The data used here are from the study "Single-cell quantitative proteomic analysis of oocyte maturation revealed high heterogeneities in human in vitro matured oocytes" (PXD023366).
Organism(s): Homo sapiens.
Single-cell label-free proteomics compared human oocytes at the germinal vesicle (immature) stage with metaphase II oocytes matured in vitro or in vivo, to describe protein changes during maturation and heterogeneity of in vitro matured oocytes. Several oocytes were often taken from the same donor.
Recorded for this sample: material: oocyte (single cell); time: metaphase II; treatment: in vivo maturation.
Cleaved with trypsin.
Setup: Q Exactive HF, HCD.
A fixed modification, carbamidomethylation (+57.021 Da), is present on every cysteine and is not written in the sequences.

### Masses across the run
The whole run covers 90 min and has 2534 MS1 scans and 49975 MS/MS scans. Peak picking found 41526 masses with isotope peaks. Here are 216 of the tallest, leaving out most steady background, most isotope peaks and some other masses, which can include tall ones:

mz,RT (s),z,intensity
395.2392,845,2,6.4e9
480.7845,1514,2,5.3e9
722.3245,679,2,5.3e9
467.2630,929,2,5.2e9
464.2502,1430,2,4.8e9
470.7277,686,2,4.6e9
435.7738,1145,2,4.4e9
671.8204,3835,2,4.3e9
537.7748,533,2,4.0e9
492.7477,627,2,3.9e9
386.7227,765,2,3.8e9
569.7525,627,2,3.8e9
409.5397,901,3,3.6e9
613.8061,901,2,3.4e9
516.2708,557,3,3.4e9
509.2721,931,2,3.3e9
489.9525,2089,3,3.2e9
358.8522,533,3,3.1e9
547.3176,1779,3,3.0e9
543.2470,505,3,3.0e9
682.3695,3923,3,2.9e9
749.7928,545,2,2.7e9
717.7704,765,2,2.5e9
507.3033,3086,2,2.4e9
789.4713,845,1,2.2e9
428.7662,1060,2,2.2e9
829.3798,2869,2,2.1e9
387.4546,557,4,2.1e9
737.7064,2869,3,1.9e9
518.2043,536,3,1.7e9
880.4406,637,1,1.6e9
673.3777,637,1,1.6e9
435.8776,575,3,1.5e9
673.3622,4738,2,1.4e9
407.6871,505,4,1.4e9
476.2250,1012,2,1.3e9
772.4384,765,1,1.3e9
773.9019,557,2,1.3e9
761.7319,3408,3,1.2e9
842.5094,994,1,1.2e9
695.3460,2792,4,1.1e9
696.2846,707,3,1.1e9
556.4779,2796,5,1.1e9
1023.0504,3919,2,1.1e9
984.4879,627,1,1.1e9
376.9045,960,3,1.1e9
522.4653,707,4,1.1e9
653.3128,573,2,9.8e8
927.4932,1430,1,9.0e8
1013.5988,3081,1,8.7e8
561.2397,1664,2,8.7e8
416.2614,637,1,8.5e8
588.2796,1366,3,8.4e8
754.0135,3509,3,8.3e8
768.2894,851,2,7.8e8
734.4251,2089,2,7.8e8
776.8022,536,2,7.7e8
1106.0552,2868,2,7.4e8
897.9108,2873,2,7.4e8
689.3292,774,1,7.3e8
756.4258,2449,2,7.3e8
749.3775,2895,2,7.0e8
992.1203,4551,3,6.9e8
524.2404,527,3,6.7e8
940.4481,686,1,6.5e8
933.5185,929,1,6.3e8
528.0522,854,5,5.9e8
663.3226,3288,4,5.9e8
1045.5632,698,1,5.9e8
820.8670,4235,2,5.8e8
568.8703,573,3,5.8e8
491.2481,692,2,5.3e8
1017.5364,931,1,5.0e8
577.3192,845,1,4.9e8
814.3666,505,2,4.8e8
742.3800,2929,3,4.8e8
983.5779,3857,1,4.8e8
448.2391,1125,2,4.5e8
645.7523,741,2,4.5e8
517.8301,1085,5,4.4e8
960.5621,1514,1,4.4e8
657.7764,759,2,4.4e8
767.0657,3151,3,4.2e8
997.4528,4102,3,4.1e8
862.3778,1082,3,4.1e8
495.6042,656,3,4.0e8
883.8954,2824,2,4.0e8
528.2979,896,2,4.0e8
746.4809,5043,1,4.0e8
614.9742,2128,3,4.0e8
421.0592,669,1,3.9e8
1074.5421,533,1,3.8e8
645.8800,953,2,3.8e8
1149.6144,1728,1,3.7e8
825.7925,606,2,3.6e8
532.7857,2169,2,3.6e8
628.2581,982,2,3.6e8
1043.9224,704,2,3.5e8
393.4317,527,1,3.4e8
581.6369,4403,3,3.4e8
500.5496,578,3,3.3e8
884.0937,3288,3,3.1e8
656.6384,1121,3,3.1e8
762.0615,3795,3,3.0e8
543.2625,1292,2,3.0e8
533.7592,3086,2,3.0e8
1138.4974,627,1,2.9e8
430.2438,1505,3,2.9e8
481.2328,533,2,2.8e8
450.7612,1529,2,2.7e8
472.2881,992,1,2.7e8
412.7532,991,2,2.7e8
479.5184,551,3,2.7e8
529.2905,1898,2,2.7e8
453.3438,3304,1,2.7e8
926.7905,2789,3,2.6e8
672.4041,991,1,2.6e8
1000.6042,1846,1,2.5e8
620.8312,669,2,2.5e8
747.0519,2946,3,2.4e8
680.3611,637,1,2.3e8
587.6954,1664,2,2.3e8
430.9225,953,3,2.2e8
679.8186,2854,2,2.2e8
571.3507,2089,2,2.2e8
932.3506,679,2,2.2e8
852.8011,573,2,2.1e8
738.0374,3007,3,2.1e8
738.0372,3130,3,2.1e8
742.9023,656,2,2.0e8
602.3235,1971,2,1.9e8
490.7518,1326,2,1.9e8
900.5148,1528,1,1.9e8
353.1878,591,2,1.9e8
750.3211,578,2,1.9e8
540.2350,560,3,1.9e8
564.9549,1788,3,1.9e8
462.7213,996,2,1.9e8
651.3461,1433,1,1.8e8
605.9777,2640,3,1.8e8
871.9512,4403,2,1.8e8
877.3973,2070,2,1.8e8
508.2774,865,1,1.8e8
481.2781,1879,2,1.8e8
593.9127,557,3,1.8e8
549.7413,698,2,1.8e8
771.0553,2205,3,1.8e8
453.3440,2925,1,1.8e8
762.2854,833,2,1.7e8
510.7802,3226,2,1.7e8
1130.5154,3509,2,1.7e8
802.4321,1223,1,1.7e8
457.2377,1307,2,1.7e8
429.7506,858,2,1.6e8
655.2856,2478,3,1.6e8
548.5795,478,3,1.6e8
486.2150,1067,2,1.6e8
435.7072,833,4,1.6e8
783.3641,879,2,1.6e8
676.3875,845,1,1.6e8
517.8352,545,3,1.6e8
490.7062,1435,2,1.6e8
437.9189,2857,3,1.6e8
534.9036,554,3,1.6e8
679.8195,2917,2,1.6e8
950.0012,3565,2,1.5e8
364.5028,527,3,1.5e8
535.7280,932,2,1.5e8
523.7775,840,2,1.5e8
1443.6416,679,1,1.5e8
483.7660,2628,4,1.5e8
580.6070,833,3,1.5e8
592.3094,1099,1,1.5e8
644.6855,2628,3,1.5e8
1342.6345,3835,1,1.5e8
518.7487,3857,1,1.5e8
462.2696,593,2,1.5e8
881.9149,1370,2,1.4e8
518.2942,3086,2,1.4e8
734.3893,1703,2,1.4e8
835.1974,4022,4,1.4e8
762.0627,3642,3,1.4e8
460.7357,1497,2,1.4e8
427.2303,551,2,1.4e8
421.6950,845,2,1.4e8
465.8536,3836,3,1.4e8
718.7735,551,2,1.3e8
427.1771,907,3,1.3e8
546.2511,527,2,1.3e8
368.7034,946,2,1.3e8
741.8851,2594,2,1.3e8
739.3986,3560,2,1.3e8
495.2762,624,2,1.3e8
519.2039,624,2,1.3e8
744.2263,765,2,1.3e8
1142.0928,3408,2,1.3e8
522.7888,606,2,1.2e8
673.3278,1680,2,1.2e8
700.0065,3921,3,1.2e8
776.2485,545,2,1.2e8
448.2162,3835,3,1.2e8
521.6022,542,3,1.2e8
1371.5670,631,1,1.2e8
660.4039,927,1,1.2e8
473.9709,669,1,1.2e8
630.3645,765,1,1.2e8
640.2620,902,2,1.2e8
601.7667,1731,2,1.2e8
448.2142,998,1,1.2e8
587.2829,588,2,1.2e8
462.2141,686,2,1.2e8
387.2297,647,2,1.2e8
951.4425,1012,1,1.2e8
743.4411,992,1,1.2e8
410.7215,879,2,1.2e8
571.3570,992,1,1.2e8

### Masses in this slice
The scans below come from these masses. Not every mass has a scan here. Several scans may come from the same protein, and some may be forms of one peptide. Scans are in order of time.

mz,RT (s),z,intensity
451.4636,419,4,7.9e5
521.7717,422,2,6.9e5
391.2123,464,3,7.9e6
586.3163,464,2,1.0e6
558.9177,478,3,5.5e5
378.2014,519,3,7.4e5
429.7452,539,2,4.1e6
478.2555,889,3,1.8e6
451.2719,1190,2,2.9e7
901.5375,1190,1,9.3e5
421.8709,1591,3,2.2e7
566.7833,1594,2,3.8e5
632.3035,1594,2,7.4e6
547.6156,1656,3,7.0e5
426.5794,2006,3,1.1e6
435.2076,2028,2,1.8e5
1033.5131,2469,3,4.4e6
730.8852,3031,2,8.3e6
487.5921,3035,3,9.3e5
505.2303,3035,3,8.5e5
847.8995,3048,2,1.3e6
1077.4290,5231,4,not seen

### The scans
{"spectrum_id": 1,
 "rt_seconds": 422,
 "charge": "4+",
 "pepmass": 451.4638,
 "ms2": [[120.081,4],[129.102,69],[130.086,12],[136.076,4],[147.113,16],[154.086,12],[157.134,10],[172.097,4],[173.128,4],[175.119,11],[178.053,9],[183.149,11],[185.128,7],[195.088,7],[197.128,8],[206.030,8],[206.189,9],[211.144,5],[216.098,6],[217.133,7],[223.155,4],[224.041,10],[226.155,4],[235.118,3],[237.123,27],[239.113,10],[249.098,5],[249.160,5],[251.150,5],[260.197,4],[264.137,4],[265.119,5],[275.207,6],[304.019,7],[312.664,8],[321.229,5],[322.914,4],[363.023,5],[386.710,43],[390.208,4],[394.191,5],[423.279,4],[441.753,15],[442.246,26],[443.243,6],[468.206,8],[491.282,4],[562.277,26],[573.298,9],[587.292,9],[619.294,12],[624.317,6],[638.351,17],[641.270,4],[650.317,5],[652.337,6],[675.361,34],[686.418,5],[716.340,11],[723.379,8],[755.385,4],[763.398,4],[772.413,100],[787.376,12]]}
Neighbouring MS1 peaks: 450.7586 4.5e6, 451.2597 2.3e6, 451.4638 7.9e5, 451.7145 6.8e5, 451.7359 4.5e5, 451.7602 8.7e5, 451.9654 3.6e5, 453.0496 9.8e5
Likeliest peptide: THAGEKPFPCNECKK
Estimated confidence: fairly confident, 90%
Other candidates: none found
From: Zinc finger protein 840 (ZNF840P, A6NDX5)
Peak labels: {"120.081": "imm(F)", "129.102": "y1-18", "130.086": "y1-17", "147.113": "y1", "239.113": "b2", "275.207": "y2", "468.206": "y7(2+)"}

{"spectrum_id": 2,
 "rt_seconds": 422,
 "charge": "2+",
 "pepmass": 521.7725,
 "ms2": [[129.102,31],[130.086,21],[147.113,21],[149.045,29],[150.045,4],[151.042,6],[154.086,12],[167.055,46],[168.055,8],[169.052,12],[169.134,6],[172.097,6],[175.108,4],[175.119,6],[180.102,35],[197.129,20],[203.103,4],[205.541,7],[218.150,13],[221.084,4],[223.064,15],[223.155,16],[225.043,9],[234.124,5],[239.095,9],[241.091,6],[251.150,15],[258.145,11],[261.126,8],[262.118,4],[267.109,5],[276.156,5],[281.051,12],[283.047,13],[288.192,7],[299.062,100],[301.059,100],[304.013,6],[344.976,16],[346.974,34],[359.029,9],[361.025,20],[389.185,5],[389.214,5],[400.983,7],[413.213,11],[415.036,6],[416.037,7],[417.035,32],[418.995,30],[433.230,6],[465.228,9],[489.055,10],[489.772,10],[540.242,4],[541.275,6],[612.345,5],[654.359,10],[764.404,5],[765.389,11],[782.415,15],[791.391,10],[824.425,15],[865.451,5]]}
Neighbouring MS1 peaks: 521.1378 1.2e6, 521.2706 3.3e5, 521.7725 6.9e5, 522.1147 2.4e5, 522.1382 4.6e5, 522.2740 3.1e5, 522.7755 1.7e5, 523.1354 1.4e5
Likeliest peptide: LM[Oxidation]QLQHEK
Estimated confidence: fairly confident, 90%
Other candidates: none found
From: Coiled-coil domain-containing protein 6 (CCDC6, Q16204)
Peak labels: {"129.102": "y1-18", "130.086": "y1-17", "147.113": "y1", "197.129": "b2-64", "258.145": "y2-18", "261.126": "b2", "276.156": "y2", "389.185": "b3", "413.213": "y3", "433.230": "y7-64(2+)", "465.228": "y7(2+)", "489.772": "precursor-64(2+)", "541.275": "y4", "654.359": "y5", "764.404": "y6-18", "765.389": "y6-17", "782.415": "y6", "865.451": "y7-64"}

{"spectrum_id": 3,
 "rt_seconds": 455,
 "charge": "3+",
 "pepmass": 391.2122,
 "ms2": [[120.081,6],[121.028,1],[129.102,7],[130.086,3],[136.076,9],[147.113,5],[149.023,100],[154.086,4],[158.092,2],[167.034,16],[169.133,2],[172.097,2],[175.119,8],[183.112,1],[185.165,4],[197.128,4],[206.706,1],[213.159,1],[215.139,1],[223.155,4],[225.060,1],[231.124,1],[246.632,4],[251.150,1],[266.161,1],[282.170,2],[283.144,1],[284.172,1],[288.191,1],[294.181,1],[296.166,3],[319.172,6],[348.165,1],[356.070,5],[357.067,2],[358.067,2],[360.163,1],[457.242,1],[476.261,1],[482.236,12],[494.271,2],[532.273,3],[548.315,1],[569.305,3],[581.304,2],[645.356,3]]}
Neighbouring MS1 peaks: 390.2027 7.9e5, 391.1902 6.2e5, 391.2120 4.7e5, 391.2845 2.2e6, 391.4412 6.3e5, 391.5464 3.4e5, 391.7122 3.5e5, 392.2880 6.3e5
Likeliest peptide: KHEVPVYGSR
Estimated confidence: confident, 99%
Other candidates: none found
From: Transducin-like enhancer protein 7 (TLE7, A0A1W2PR48)
Peak labels: {"136.076": "imm(Y)", "158.092": "y1-17", "175.119": "y1", "266.161": "b2", "296.166": "b5(2+)", "319.172": "y3", "476.261": "b4-18", "482.236": "y4", "494.271": "b4", "581.304": "y5"}

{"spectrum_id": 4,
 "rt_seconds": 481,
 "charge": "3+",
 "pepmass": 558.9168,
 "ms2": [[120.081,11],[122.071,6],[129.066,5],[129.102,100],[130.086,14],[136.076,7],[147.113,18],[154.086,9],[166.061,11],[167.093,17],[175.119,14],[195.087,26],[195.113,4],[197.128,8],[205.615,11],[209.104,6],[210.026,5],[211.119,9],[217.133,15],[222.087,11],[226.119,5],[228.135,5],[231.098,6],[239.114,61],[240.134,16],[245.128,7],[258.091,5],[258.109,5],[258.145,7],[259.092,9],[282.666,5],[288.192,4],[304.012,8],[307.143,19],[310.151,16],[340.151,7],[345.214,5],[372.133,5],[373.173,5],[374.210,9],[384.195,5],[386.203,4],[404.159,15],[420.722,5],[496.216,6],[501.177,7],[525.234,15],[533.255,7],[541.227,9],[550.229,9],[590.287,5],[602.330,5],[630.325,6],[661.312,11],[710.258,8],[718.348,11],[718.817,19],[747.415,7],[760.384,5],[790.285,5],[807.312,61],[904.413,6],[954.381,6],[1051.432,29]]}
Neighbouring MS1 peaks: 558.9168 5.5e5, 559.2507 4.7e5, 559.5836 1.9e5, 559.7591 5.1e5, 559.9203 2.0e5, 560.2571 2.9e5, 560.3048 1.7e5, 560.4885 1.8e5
Relative to scan 1, this peptide measures about 128.10 Da lighter. Recurring here: scan 1's b2 and y1. Shifted by that mass, divided by the ion's charge: that scan's y7(2+) to 404.159 (y6(2+) here).
Likeliest peptide: THAGEKPFPCNECK
Estimated confidence: confident, 99%
Other candidates: none found
From: Zinc finger protein 840 (ZNF840P, A6NDX5)
Peak labels: {"120.081": "imm(F)", "129.102": "y1-18", "130.086": "y1-17", "147.113": "y1", "211.119": "a2", "239.114": "b2", "258.109": "internal AGE", "307.143": "y2", "310.151": "b3", "372.133": "internal PCN", "386.203": "internal AGEK", "404.159": "y6(2+)", "496.216": "b5", "501.177": "internal PCNE", "525.234": "y13(3+)", "550.229": "y4", "710.258": "y5", "718.817": "y12(2+)", "790.285": "y6-17", "807.312": "y6", "954.381": "y7", "1051.432": "y8"}

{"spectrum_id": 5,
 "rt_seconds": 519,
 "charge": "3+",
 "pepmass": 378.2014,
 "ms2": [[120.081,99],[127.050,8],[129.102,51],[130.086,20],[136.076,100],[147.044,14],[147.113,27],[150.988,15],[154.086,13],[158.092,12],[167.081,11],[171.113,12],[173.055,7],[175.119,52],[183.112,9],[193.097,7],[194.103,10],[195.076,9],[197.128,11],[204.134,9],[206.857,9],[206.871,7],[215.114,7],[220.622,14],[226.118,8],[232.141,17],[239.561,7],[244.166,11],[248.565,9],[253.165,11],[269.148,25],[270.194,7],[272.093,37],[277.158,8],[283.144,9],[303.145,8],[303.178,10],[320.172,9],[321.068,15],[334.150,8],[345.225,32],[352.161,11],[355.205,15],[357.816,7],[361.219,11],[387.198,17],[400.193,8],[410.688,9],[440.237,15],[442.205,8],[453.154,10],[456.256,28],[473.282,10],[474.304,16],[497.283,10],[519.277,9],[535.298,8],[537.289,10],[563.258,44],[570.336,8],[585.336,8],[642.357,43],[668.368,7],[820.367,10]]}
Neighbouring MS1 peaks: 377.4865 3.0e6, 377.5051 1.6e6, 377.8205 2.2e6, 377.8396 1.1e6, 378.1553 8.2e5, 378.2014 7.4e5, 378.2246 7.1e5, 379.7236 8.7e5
Likeliest peptide: YRQDPQLGR
Estimated confidence: confident, 99%
Other candidates: none found
From: Nucleotide exchange factor SIL1 (SIL1, Q9H173)
Peak labels: {"136.076": "imm(Y)", "158.092": "y1-17", "175.119": "y1", "215.114": "y2-17", "232.141": "y2", "277.158": "y5-17(2+)", "303.145": "b2-17", "320.172": "b2", "345.225": "y3", "400.193": "internal RQD", "456.256": "y4-17", "473.282": "y4", "563.258": "b4", "570.336": "y5"}

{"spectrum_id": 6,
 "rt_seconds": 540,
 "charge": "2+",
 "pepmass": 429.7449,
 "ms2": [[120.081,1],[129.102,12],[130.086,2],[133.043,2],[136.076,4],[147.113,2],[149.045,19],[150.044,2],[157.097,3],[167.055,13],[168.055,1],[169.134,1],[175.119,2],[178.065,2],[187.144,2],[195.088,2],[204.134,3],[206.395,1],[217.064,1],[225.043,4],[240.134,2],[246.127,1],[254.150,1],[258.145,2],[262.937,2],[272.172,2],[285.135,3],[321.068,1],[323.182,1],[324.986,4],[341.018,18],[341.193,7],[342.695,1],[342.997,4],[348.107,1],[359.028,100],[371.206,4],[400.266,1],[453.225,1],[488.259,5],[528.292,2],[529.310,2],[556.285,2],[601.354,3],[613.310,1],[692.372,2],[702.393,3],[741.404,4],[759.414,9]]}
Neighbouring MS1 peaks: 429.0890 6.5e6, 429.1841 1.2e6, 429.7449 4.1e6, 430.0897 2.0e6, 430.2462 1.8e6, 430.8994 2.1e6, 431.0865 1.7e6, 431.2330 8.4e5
Likeliest peptide: VGTLFHGK
Estimated confidence: confident, 99%
Other candidates: none found
From: Transducin-like enhancer protein 7 (TLE7, A0A1W2PR48)
Peak labels: {"120.081": "imm(F)", "129.102": "a2", "130.086": "y1-17", "147.113": "y1", "157.097": "b2", "204.134": "y2", "240.134": "b3-18", "258.145": "b3", "323.182": "y3-18", "341.193": "y3", "342.695": "y6-18(2+)", "371.206": "y7-18(2+)", "488.259": "y4", "702.393": "y6", "741.404": "y7-18", "759.414": "y7"}

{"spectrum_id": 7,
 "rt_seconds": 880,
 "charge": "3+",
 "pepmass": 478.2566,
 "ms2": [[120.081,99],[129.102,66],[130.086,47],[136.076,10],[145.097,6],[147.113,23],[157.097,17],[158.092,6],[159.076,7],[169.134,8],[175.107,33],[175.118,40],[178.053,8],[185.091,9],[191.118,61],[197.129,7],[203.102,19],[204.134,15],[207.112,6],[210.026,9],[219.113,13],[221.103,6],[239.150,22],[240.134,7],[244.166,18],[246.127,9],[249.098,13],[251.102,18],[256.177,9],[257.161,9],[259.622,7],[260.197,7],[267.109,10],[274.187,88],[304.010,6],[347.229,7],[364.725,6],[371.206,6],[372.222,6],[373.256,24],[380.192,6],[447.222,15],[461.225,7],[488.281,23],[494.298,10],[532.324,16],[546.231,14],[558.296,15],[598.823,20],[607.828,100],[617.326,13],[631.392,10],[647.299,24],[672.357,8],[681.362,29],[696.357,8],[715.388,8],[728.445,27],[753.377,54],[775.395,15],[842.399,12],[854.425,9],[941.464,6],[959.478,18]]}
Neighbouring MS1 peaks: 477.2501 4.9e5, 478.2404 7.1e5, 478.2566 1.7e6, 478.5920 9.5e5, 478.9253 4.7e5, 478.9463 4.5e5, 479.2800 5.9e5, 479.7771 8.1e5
Likeliest peptide: AFVRPSGTEDVVR
Estimated confidence: confident, 99%
Other candidates: none found
From: Phosphoacetylglucosamine mutase (PGM3, O95394)
Peak labels: {"120.081": "imm(F)", "157.097": "internal PS-28", "158.092": "y1-17", "159.076": "internal GT", "175.118": "y1", "185.091": "internal PS", "191.118": "a2", "219.113": "b2", "256.177": "y2-18", "257.161": "y2-17", "274.187": "y2", "373.256": "y3", "488.281": "y4", "558.296": "y10(2+)", "598.823": "y11-18(2+)", "607.828": "y11(2+)", "617.326": "y5", "672.357": "y12-18(2+)", "681.362": "y12(2+)", "715.388": "b7", "775.395": "y7", "941.464": "y9-18", "959.478": "y9"}
Further peaks fit a co-eluting peptide: EHLAQKPVFLPR (3+, m/z 478.95): b2 267.109, b3 380.192, y4 532.324, y5 631.392, y6 728.445

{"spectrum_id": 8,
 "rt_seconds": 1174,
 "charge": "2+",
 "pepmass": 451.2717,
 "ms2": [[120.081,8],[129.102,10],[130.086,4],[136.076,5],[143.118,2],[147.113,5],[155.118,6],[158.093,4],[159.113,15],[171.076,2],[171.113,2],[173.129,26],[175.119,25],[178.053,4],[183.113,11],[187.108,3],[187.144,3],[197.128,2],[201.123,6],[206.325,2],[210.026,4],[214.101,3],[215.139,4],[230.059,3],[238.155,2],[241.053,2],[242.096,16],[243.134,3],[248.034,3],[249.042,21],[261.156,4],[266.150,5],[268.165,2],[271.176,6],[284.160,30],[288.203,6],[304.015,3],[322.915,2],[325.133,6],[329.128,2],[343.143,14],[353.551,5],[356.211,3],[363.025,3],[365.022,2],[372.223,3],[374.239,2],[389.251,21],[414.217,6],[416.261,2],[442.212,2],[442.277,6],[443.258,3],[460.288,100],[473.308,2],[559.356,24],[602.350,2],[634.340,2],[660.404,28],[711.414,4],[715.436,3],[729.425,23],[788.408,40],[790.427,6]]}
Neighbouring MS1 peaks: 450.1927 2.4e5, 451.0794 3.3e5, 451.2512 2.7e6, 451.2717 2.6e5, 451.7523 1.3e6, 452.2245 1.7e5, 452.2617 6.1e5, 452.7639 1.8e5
Likeliest peptide: SVIEVINK
Estimated confidence: fairly confident, 90%
Other candidates: none found
From: Inactive phospholipase C-like protein 1 (PLCL1, Q15111)
Peak labels: {"129.102": "y1-18", "130.086": "y1-17", "147.113": "y1", "159.113": "a2", "187.108": "b2", "261.156": "y2", "374.239": "y3", "473.308": "y4", "602.350": "y5", "715.436": "y6"}

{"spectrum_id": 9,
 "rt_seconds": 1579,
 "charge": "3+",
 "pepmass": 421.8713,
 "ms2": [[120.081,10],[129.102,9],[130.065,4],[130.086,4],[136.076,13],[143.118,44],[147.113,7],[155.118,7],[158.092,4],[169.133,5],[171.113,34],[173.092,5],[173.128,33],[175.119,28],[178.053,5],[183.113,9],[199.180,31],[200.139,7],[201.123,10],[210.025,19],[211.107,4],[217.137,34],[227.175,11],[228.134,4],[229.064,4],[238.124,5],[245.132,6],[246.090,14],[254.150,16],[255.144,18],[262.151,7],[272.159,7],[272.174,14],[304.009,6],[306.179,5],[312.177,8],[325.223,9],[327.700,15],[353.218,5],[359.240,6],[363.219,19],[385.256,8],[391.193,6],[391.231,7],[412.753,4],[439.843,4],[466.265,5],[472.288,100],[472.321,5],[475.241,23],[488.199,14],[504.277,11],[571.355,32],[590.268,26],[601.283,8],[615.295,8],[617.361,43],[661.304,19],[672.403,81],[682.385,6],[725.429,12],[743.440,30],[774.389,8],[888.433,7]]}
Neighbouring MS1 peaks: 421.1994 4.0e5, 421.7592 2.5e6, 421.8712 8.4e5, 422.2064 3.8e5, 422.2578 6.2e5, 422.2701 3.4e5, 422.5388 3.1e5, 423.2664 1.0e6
Likeliest peptide: MIMNLADYHR
Estimated confidence: confident, 99%
Other candidates: none found
From: KH domain-containing protein 3 (KHDC3L, Q587J8)
Peak labels: {"136.076": "imm(Y)", "158.092": "y1-17", "175.119": "y1", "217.137": "a2", "238.124": "y3(2+)", "245.132": "b2", "312.177": "y2", "475.241": "y3", "590.268": "y4", "661.304": "y5", "774.389": "y6", "888.433": "y7"}

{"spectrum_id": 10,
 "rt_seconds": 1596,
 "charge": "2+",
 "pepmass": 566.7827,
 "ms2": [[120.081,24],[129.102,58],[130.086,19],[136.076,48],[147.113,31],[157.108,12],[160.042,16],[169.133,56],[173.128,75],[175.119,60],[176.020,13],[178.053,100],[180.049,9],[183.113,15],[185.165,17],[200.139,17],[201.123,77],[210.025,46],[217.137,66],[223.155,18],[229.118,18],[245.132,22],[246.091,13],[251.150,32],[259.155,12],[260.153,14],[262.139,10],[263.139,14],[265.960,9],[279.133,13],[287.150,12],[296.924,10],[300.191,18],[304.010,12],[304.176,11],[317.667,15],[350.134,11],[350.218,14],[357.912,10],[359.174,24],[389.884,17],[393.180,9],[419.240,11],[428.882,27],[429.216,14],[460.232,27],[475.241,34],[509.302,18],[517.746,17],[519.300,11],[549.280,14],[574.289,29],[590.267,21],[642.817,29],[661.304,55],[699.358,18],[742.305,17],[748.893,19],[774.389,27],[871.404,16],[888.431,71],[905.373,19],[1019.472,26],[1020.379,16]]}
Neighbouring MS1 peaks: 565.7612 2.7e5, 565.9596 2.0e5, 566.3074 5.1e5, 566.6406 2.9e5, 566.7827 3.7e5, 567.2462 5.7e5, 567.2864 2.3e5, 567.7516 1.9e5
Relative to scan 9, this peptide measures about 131.04 Da lighter. Recurring here: that scan's y1, y3, y4, y5, y6 and y7.
Likeliest peptide: IMNLADYHR
Estimated confidence: confident, 99%
Other candidates: none found
From: KH domain-containing protein 3 (KHDC3L, Q587J8)
Peak labels: {"136.076": "imm(Y)", "157.108": "y1-18", "175.119": "y1", "217.137": "a2", "245.132": "b2", "350.134": "internal ADY", "359.174": "b3", "475.241": "y3", "590.267": "y4", "661.304": "y5", "774.389": "y6", "871.404": "y7-17", "888.431": "y7", "1019.472": "y8"}

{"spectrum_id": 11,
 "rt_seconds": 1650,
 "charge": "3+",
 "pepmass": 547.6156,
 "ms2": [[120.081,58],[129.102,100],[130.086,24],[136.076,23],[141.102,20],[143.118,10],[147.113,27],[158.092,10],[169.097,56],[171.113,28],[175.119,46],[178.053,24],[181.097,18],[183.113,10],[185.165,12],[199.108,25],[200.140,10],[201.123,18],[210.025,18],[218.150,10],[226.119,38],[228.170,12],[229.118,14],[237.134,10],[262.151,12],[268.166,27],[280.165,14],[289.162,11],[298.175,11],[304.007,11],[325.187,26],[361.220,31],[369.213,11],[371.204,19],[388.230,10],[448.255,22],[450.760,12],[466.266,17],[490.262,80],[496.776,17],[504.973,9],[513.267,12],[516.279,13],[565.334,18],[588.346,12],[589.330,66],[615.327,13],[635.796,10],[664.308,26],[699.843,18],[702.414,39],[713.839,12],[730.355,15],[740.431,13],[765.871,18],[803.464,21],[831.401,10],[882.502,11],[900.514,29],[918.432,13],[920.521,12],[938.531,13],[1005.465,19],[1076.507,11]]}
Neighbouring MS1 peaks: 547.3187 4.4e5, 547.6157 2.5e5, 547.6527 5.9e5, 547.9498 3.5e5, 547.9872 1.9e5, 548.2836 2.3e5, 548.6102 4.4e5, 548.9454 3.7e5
Likeliest peptide: PAVPTVASSTDMLHSK
Estimated confidence: confident, 99%
Other candidates: none found
From: Cytoskeleton-associated protein 5 (CKAP5, Q14008)
Peak labels: {"129.102": "y1-18", "130.086": "y1-17", "141.102": "a2", "147.113": "y1", "169.097": "b2", "268.166": "b3", "280.165": "internal VPT-18", "298.175": "internal VPT", "369.213": "internal AVPT", "371.204": "y3", "448.255": "b5-18", "466.266": "b5", "565.334": "b6", "615.327": "y5", "730.355": "y6", "831.401": "y7", "918.432": "y8", "1005.465": "y9", "1076.507": "y10"}

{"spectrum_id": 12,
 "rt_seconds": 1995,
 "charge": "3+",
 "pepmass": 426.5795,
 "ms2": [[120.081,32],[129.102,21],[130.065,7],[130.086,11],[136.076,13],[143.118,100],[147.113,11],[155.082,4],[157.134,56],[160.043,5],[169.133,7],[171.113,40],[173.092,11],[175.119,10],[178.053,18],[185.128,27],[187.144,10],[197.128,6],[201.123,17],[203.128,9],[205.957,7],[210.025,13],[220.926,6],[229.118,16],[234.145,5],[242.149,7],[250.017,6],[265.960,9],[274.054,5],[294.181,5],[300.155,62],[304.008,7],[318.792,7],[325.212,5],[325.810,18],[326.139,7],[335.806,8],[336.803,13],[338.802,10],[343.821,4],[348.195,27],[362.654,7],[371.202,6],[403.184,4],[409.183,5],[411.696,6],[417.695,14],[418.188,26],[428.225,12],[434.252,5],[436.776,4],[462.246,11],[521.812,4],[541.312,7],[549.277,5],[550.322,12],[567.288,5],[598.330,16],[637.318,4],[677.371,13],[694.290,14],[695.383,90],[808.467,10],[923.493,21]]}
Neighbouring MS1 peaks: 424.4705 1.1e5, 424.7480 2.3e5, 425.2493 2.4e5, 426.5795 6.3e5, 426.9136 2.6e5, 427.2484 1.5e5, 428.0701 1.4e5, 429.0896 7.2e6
Likeliest peptide: AVAIDLPGLGHSK
Estimated confidence: confident, 99%
Other candidates: none found
From: Putative protein-lysine deacylase ABHD14B (ABHD14B, Q96IU4)
Peak labels: {"129.102": "y1-18", "130.086": "y1-17", "143.118": "a2", "147.113": "y1", "155.082": "internal PG", "157.134": "internal AI-28", "171.113": "b2", "185.128": "internal AI", "201.123": "internal ID-28", "229.118": "internal ID", "234.145": "y2", "242.149": "b3", "300.155": "internal AID", "348.195": "y7(2+)", "371.202": "y3", "428.225": "y4", "462.246": "y9(2+)", "541.312": "y5", "549.277": "internal PGLGHS", "598.330": "y6", "677.371": "y7-18", "695.383": "y7", "808.467": "y8", "923.493": "y9"}

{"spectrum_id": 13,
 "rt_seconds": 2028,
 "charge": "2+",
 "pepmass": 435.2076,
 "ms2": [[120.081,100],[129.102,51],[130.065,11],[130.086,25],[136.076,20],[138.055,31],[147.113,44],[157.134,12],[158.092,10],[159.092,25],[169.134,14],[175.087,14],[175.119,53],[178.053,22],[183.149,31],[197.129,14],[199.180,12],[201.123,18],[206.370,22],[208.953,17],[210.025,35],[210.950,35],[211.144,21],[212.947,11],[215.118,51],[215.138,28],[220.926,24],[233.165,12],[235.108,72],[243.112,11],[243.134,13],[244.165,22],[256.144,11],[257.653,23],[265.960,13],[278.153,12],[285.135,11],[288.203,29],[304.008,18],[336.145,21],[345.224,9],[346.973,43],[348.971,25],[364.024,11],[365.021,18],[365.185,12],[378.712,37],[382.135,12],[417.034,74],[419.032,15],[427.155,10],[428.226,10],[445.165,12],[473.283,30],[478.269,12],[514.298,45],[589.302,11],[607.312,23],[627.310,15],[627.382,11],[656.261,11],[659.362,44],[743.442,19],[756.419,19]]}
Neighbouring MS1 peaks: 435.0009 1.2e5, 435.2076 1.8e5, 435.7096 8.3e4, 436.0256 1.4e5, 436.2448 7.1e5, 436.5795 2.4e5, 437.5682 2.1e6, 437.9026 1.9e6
Likeliest peptide: DFELSMK
Estimated confidence: confident, 98%
Other candidates: none found
From: Inactive phospholipase C-like protein 1 (PLCL1, Q15111)
Peak labels: {"120.081": "imm(F)", "129.102": "y1-18", "130.086": "y1-17", "147.113": "y1", "235.108": "a2", "278.153": "y2", "365.185": "y3", "478.269": "y4", "589.302": "y5-18", "607.312": "y5"}

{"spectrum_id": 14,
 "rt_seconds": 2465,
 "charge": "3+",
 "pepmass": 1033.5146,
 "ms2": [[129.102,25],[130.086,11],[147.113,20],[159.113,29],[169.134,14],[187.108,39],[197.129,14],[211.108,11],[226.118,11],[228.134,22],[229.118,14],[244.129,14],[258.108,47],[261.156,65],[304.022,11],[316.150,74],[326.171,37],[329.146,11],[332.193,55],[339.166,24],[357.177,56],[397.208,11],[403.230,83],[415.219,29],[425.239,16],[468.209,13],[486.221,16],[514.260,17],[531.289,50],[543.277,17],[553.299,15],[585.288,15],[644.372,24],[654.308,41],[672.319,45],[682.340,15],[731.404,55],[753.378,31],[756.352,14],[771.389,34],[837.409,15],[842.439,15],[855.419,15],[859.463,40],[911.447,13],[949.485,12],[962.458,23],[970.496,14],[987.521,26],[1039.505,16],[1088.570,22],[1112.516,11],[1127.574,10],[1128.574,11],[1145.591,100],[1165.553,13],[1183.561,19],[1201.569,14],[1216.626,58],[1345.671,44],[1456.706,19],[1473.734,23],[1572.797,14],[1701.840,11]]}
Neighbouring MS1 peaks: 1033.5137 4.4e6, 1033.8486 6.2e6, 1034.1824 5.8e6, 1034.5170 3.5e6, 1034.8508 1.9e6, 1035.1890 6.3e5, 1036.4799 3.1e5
Likeliest peptide: SVEVQEVGTQGSPVEVQEAGTQQSLQAANK
Estimated confidence: confident, 99%
Other candidates: none found
From: KH domain-containing protein 3 (KHDC3L, Q587J8)
Peak labels: {"129.102": "y1-18", "130.086": "y1-17", "147.113": "y1", "159.113": "a2", "169.134": "internal PV-28", "187.108": "b2", "197.129": "internal PV", "211.108": "internal VE-18", "228.134": "internal VQ", "229.118": "internal VE", "244.129": "y2-17", "258.108": "internal QE", "261.156": "y2", "316.150": "b3", "326.171": "internal PVE", "329.146": "internal QEA", "332.193": "y3", "339.166": "internal EVQ-18", "357.177": "internal EVQ", "397.208": "b4-18", "403.230": "y4", "415.219": "b4", "425.239": "internal PVEV", "486.221": "internal EVQE", "514.260": "y5-17", "531.289": "y5", "543.277": "b5", "553.299": "internal PVEVQ", "644.372": "y6", "654.308": "b6-18", "672.319": "b6", "682.340": "internal PVEVQE", "731.404": "y7", "753.378": "b7-18", "771.389": "b7", "842.439": "y8-17", "859.463": "y8", "911.447": "b9-18", "949.485": "y18(2+)", "970.496": "y9-17", "987.521": "y9", "1039.505": "b10-18", "1088.570": "y10", "1127.574": "y11-18", "1128.574": "y11-17", "1145.591": "y11", "1183.561": "b12-18", "1201.569": "b12", "1216.626": "y12", "1345.671": "y13", "1456.706": "y28(2+)", "1473.734": "y14", "1572.797": "y15", "1701.840": "y16"}

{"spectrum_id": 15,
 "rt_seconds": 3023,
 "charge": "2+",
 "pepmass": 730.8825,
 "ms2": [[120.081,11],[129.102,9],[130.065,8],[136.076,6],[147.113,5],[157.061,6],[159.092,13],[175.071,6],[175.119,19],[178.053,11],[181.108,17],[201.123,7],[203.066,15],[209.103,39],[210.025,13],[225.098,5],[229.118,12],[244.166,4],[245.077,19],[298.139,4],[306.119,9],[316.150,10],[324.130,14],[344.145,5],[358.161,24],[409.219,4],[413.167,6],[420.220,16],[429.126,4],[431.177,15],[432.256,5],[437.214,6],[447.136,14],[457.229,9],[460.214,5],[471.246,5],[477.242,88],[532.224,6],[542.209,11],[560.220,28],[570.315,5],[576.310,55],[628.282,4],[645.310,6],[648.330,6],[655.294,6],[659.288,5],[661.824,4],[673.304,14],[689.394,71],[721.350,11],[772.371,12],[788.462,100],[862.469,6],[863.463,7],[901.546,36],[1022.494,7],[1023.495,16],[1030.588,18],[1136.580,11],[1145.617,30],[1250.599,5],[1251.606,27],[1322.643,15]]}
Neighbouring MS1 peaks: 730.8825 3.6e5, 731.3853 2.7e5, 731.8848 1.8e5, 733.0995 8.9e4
Likeliest peptide: SDIDEIVLVGGSTR
Estimated confidence: confident, 99%
Other candidates: none found
From: Endoplasmic reticulum chaperone BiP (HSPA5, P11021)
Peak labels: {"175.071": "a2", "175.119": "y1", "201.123": "internal DI-28", "203.066": "b2", "229.118": "internal DI", "245.077": "internal DE", "298.139": "b3-18", "316.150": "b3", "344.145": "internal DID", "358.161": "internal IDE", "413.167": "b4-18", "420.220": "y4", "431.177": "b4", "457.229": "internal DEIV", "460.214": "y5-17", "471.246": "internal IDEI", "477.242": "y5", "532.224": "a5", "542.209": "b5-18", "560.220": "b5", "576.310": "y6", "645.310": "a6", "655.294": "b6-18", "673.304": "b6", "689.394": "y7", "772.371": "b7", "788.462": "y8", "901.546": "y9", "1030.588": "y10", "1145.617": "y11"}

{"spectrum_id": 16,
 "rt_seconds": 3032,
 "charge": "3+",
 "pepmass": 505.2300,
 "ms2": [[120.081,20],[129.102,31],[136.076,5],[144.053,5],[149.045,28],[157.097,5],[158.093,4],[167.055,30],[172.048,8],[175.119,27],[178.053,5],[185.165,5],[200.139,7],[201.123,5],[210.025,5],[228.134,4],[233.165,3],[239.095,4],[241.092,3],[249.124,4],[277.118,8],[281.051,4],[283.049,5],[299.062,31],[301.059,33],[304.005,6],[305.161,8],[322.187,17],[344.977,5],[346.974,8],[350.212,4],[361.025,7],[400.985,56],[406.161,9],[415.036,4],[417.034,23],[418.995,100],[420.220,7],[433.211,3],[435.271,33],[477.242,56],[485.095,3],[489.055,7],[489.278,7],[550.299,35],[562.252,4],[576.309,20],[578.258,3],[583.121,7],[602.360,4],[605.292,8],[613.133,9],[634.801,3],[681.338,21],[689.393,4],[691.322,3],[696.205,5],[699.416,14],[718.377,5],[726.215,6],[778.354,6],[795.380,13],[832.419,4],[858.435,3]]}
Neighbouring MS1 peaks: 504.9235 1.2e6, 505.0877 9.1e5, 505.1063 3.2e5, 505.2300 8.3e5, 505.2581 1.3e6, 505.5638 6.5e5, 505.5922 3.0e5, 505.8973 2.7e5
Against scan 15, the neutral mass is about 52.92 Da heavier. The peaks in common include that scan's y1, y4, y5, y6 and y7. Shifted by that mass: that scan's b5 to 613.133, b6 to 726.215.
Likeliest peptide: SDIDEIVLVGGSTR with an iron(III) ion in place of three protons (+52.911 Da) (unlocalised)
Estimated confidence: fairly confident, 90%
Other candidates: none found
From: Endoplasmic reticulum chaperone BiP (HSPA5, P11021)
Peak labels: {"158.093": "y1-17", "175.119": "y1", "420.220": "y4", "477.242": "y5", "576.309": "y6", "613.133": "b5", "689.393": "y7", "726.215": "b6"}

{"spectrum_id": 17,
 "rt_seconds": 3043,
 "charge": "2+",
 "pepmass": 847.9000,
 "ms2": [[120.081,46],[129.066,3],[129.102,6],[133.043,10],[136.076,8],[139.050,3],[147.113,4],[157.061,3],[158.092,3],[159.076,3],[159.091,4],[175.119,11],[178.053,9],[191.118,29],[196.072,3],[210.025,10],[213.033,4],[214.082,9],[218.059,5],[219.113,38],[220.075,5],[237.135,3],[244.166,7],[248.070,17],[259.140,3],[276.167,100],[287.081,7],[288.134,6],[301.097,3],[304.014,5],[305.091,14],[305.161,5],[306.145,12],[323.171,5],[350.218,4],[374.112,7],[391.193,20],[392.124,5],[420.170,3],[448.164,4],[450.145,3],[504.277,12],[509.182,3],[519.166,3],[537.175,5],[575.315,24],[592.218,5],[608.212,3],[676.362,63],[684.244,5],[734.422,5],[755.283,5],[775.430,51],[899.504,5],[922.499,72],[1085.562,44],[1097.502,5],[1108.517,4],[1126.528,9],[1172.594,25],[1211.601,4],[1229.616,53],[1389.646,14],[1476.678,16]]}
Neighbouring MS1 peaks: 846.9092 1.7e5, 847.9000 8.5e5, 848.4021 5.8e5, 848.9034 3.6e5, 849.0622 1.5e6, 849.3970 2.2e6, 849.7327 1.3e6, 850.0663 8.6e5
Likeliest peptide: FASCGSYFVTAIDTR
Estimated confidence: confident, 99%
Other candidates: none found
From: Transducin-like enhancer protein 7 (TLE7, A0A1W2PR48)
Peak labels: {"120.081": "imm(F)", "133.043": "imm(C(cam))", "136.076": "imm(Y)", "158.092": "y1-17", "159.076": "internal AS", "175.119": "y1", "191.118": "a2", "218.059": "internal CG", "219.113": "b2", "220.075": "internal SC-28", "248.070": "internal SC", "259.140": "y2-17", "276.167": "y2", "287.081": "internal SCG-18", "288.134": "b3-18", "305.091": "internal SCG", "306.145": "b3", "391.193": "y3", "392.124": "internal SCGS", "448.164": "b4-18", "504.277": "y4", "575.315": "y5", "592.218": "b6-18", "676.362": "y6", "755.283": "b7-18", "775.430": "y7", "922.499": "y8", "1085.562": "y9", "1172.594": "y10", "1211.601": "y11-18", "1229.616": "y11", "1389.646": "y12", "1476.678": "y13"}

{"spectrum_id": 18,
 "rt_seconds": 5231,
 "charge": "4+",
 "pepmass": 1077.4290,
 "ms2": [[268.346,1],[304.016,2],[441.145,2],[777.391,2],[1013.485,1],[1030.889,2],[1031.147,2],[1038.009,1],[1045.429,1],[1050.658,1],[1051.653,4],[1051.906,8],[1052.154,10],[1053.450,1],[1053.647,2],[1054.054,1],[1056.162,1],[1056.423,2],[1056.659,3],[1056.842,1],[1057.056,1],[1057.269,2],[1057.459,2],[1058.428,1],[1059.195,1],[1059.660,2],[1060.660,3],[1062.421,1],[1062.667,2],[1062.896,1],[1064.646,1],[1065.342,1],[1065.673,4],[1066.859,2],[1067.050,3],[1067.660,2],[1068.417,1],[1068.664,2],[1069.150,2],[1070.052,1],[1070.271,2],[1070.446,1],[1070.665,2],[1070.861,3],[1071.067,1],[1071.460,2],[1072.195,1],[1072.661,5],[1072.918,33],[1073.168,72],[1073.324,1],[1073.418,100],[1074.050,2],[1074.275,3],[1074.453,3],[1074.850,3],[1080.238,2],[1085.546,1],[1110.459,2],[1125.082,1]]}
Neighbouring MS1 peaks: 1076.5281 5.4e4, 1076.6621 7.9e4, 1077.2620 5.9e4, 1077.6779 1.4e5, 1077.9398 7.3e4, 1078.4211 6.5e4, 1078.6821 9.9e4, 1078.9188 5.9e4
Likeliest peptide: not identified

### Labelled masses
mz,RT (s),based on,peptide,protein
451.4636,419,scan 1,THAGEKPFPCNECKK,ZNF840P
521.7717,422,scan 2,LM[Oxidation]QLQHEK,CCDC6
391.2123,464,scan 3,KHEVPVYGSR,TLE7
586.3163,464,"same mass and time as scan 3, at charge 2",KHEVPVYGSR,TLE7
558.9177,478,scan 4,THAGEKPFPCNECK,ZNF840P
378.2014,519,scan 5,YRQDPQLGR,SIL1
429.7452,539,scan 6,VGTLFHGK,TLE7
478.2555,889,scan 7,AFVRPSGTEDVVR,PGM3
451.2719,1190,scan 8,SVIEVINK,PLCL1
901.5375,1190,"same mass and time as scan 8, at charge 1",SVIEVINK,PLCL1
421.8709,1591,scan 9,MIMNLADYHR,KHDC3L
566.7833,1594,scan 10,IMNLADYHR,KHDC3L
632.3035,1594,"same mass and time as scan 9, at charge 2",MIMNLADYHR,KHDC3L
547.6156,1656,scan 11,PAVPTVASSTDMLHSK,CKAP5
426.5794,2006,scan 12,AVAIDLPGLGHSK,ABHD14B
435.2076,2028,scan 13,DFELSMK,PLCL1
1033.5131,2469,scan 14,SVEVQEVGTQGSPVEVQEAGTQQSLQAANK,KHDC3L
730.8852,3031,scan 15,SDIDEIVLVGGSTR,HSPA5
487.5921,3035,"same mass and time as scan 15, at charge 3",SDIDEIVLVGGSTR,HSPA5
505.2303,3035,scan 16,"SDIDEIVLVGGSTR and an iron(III) ion in place of three protons (+52.911 Da), position not fixed by the fragments",HSPA5
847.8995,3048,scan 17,FASCGSYFVTAIDTR,TLE7
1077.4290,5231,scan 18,unknown,-

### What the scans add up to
- Scans 1 and 4: 2 peptides of Zinc finger protein 840 (ZNF840P, A6NDX5). These scans cover residues 542-556 of its 716 residues.
- Scans 3, 6 and 17: 3 peptides of Transducin-like enhancer protein 7 (TLE7, A0A1W2PR48). These scans cover residues 152-159, 285-294 and 379-393 of its 441 residues.
- Scans 8 and 13: 2 peptides of Inactive phospholipase C-like protein 1 (PLCL1, Q15111). These scans cover residues 470-477 and 599-605 of its 1095 residues.
- Scans 9, 10 and 14: 3 peptides of KH domain-containing protein 3 (KHDC3L, Q587J8). These scans cover residues 102-111 and 159-188 of its 217 residues.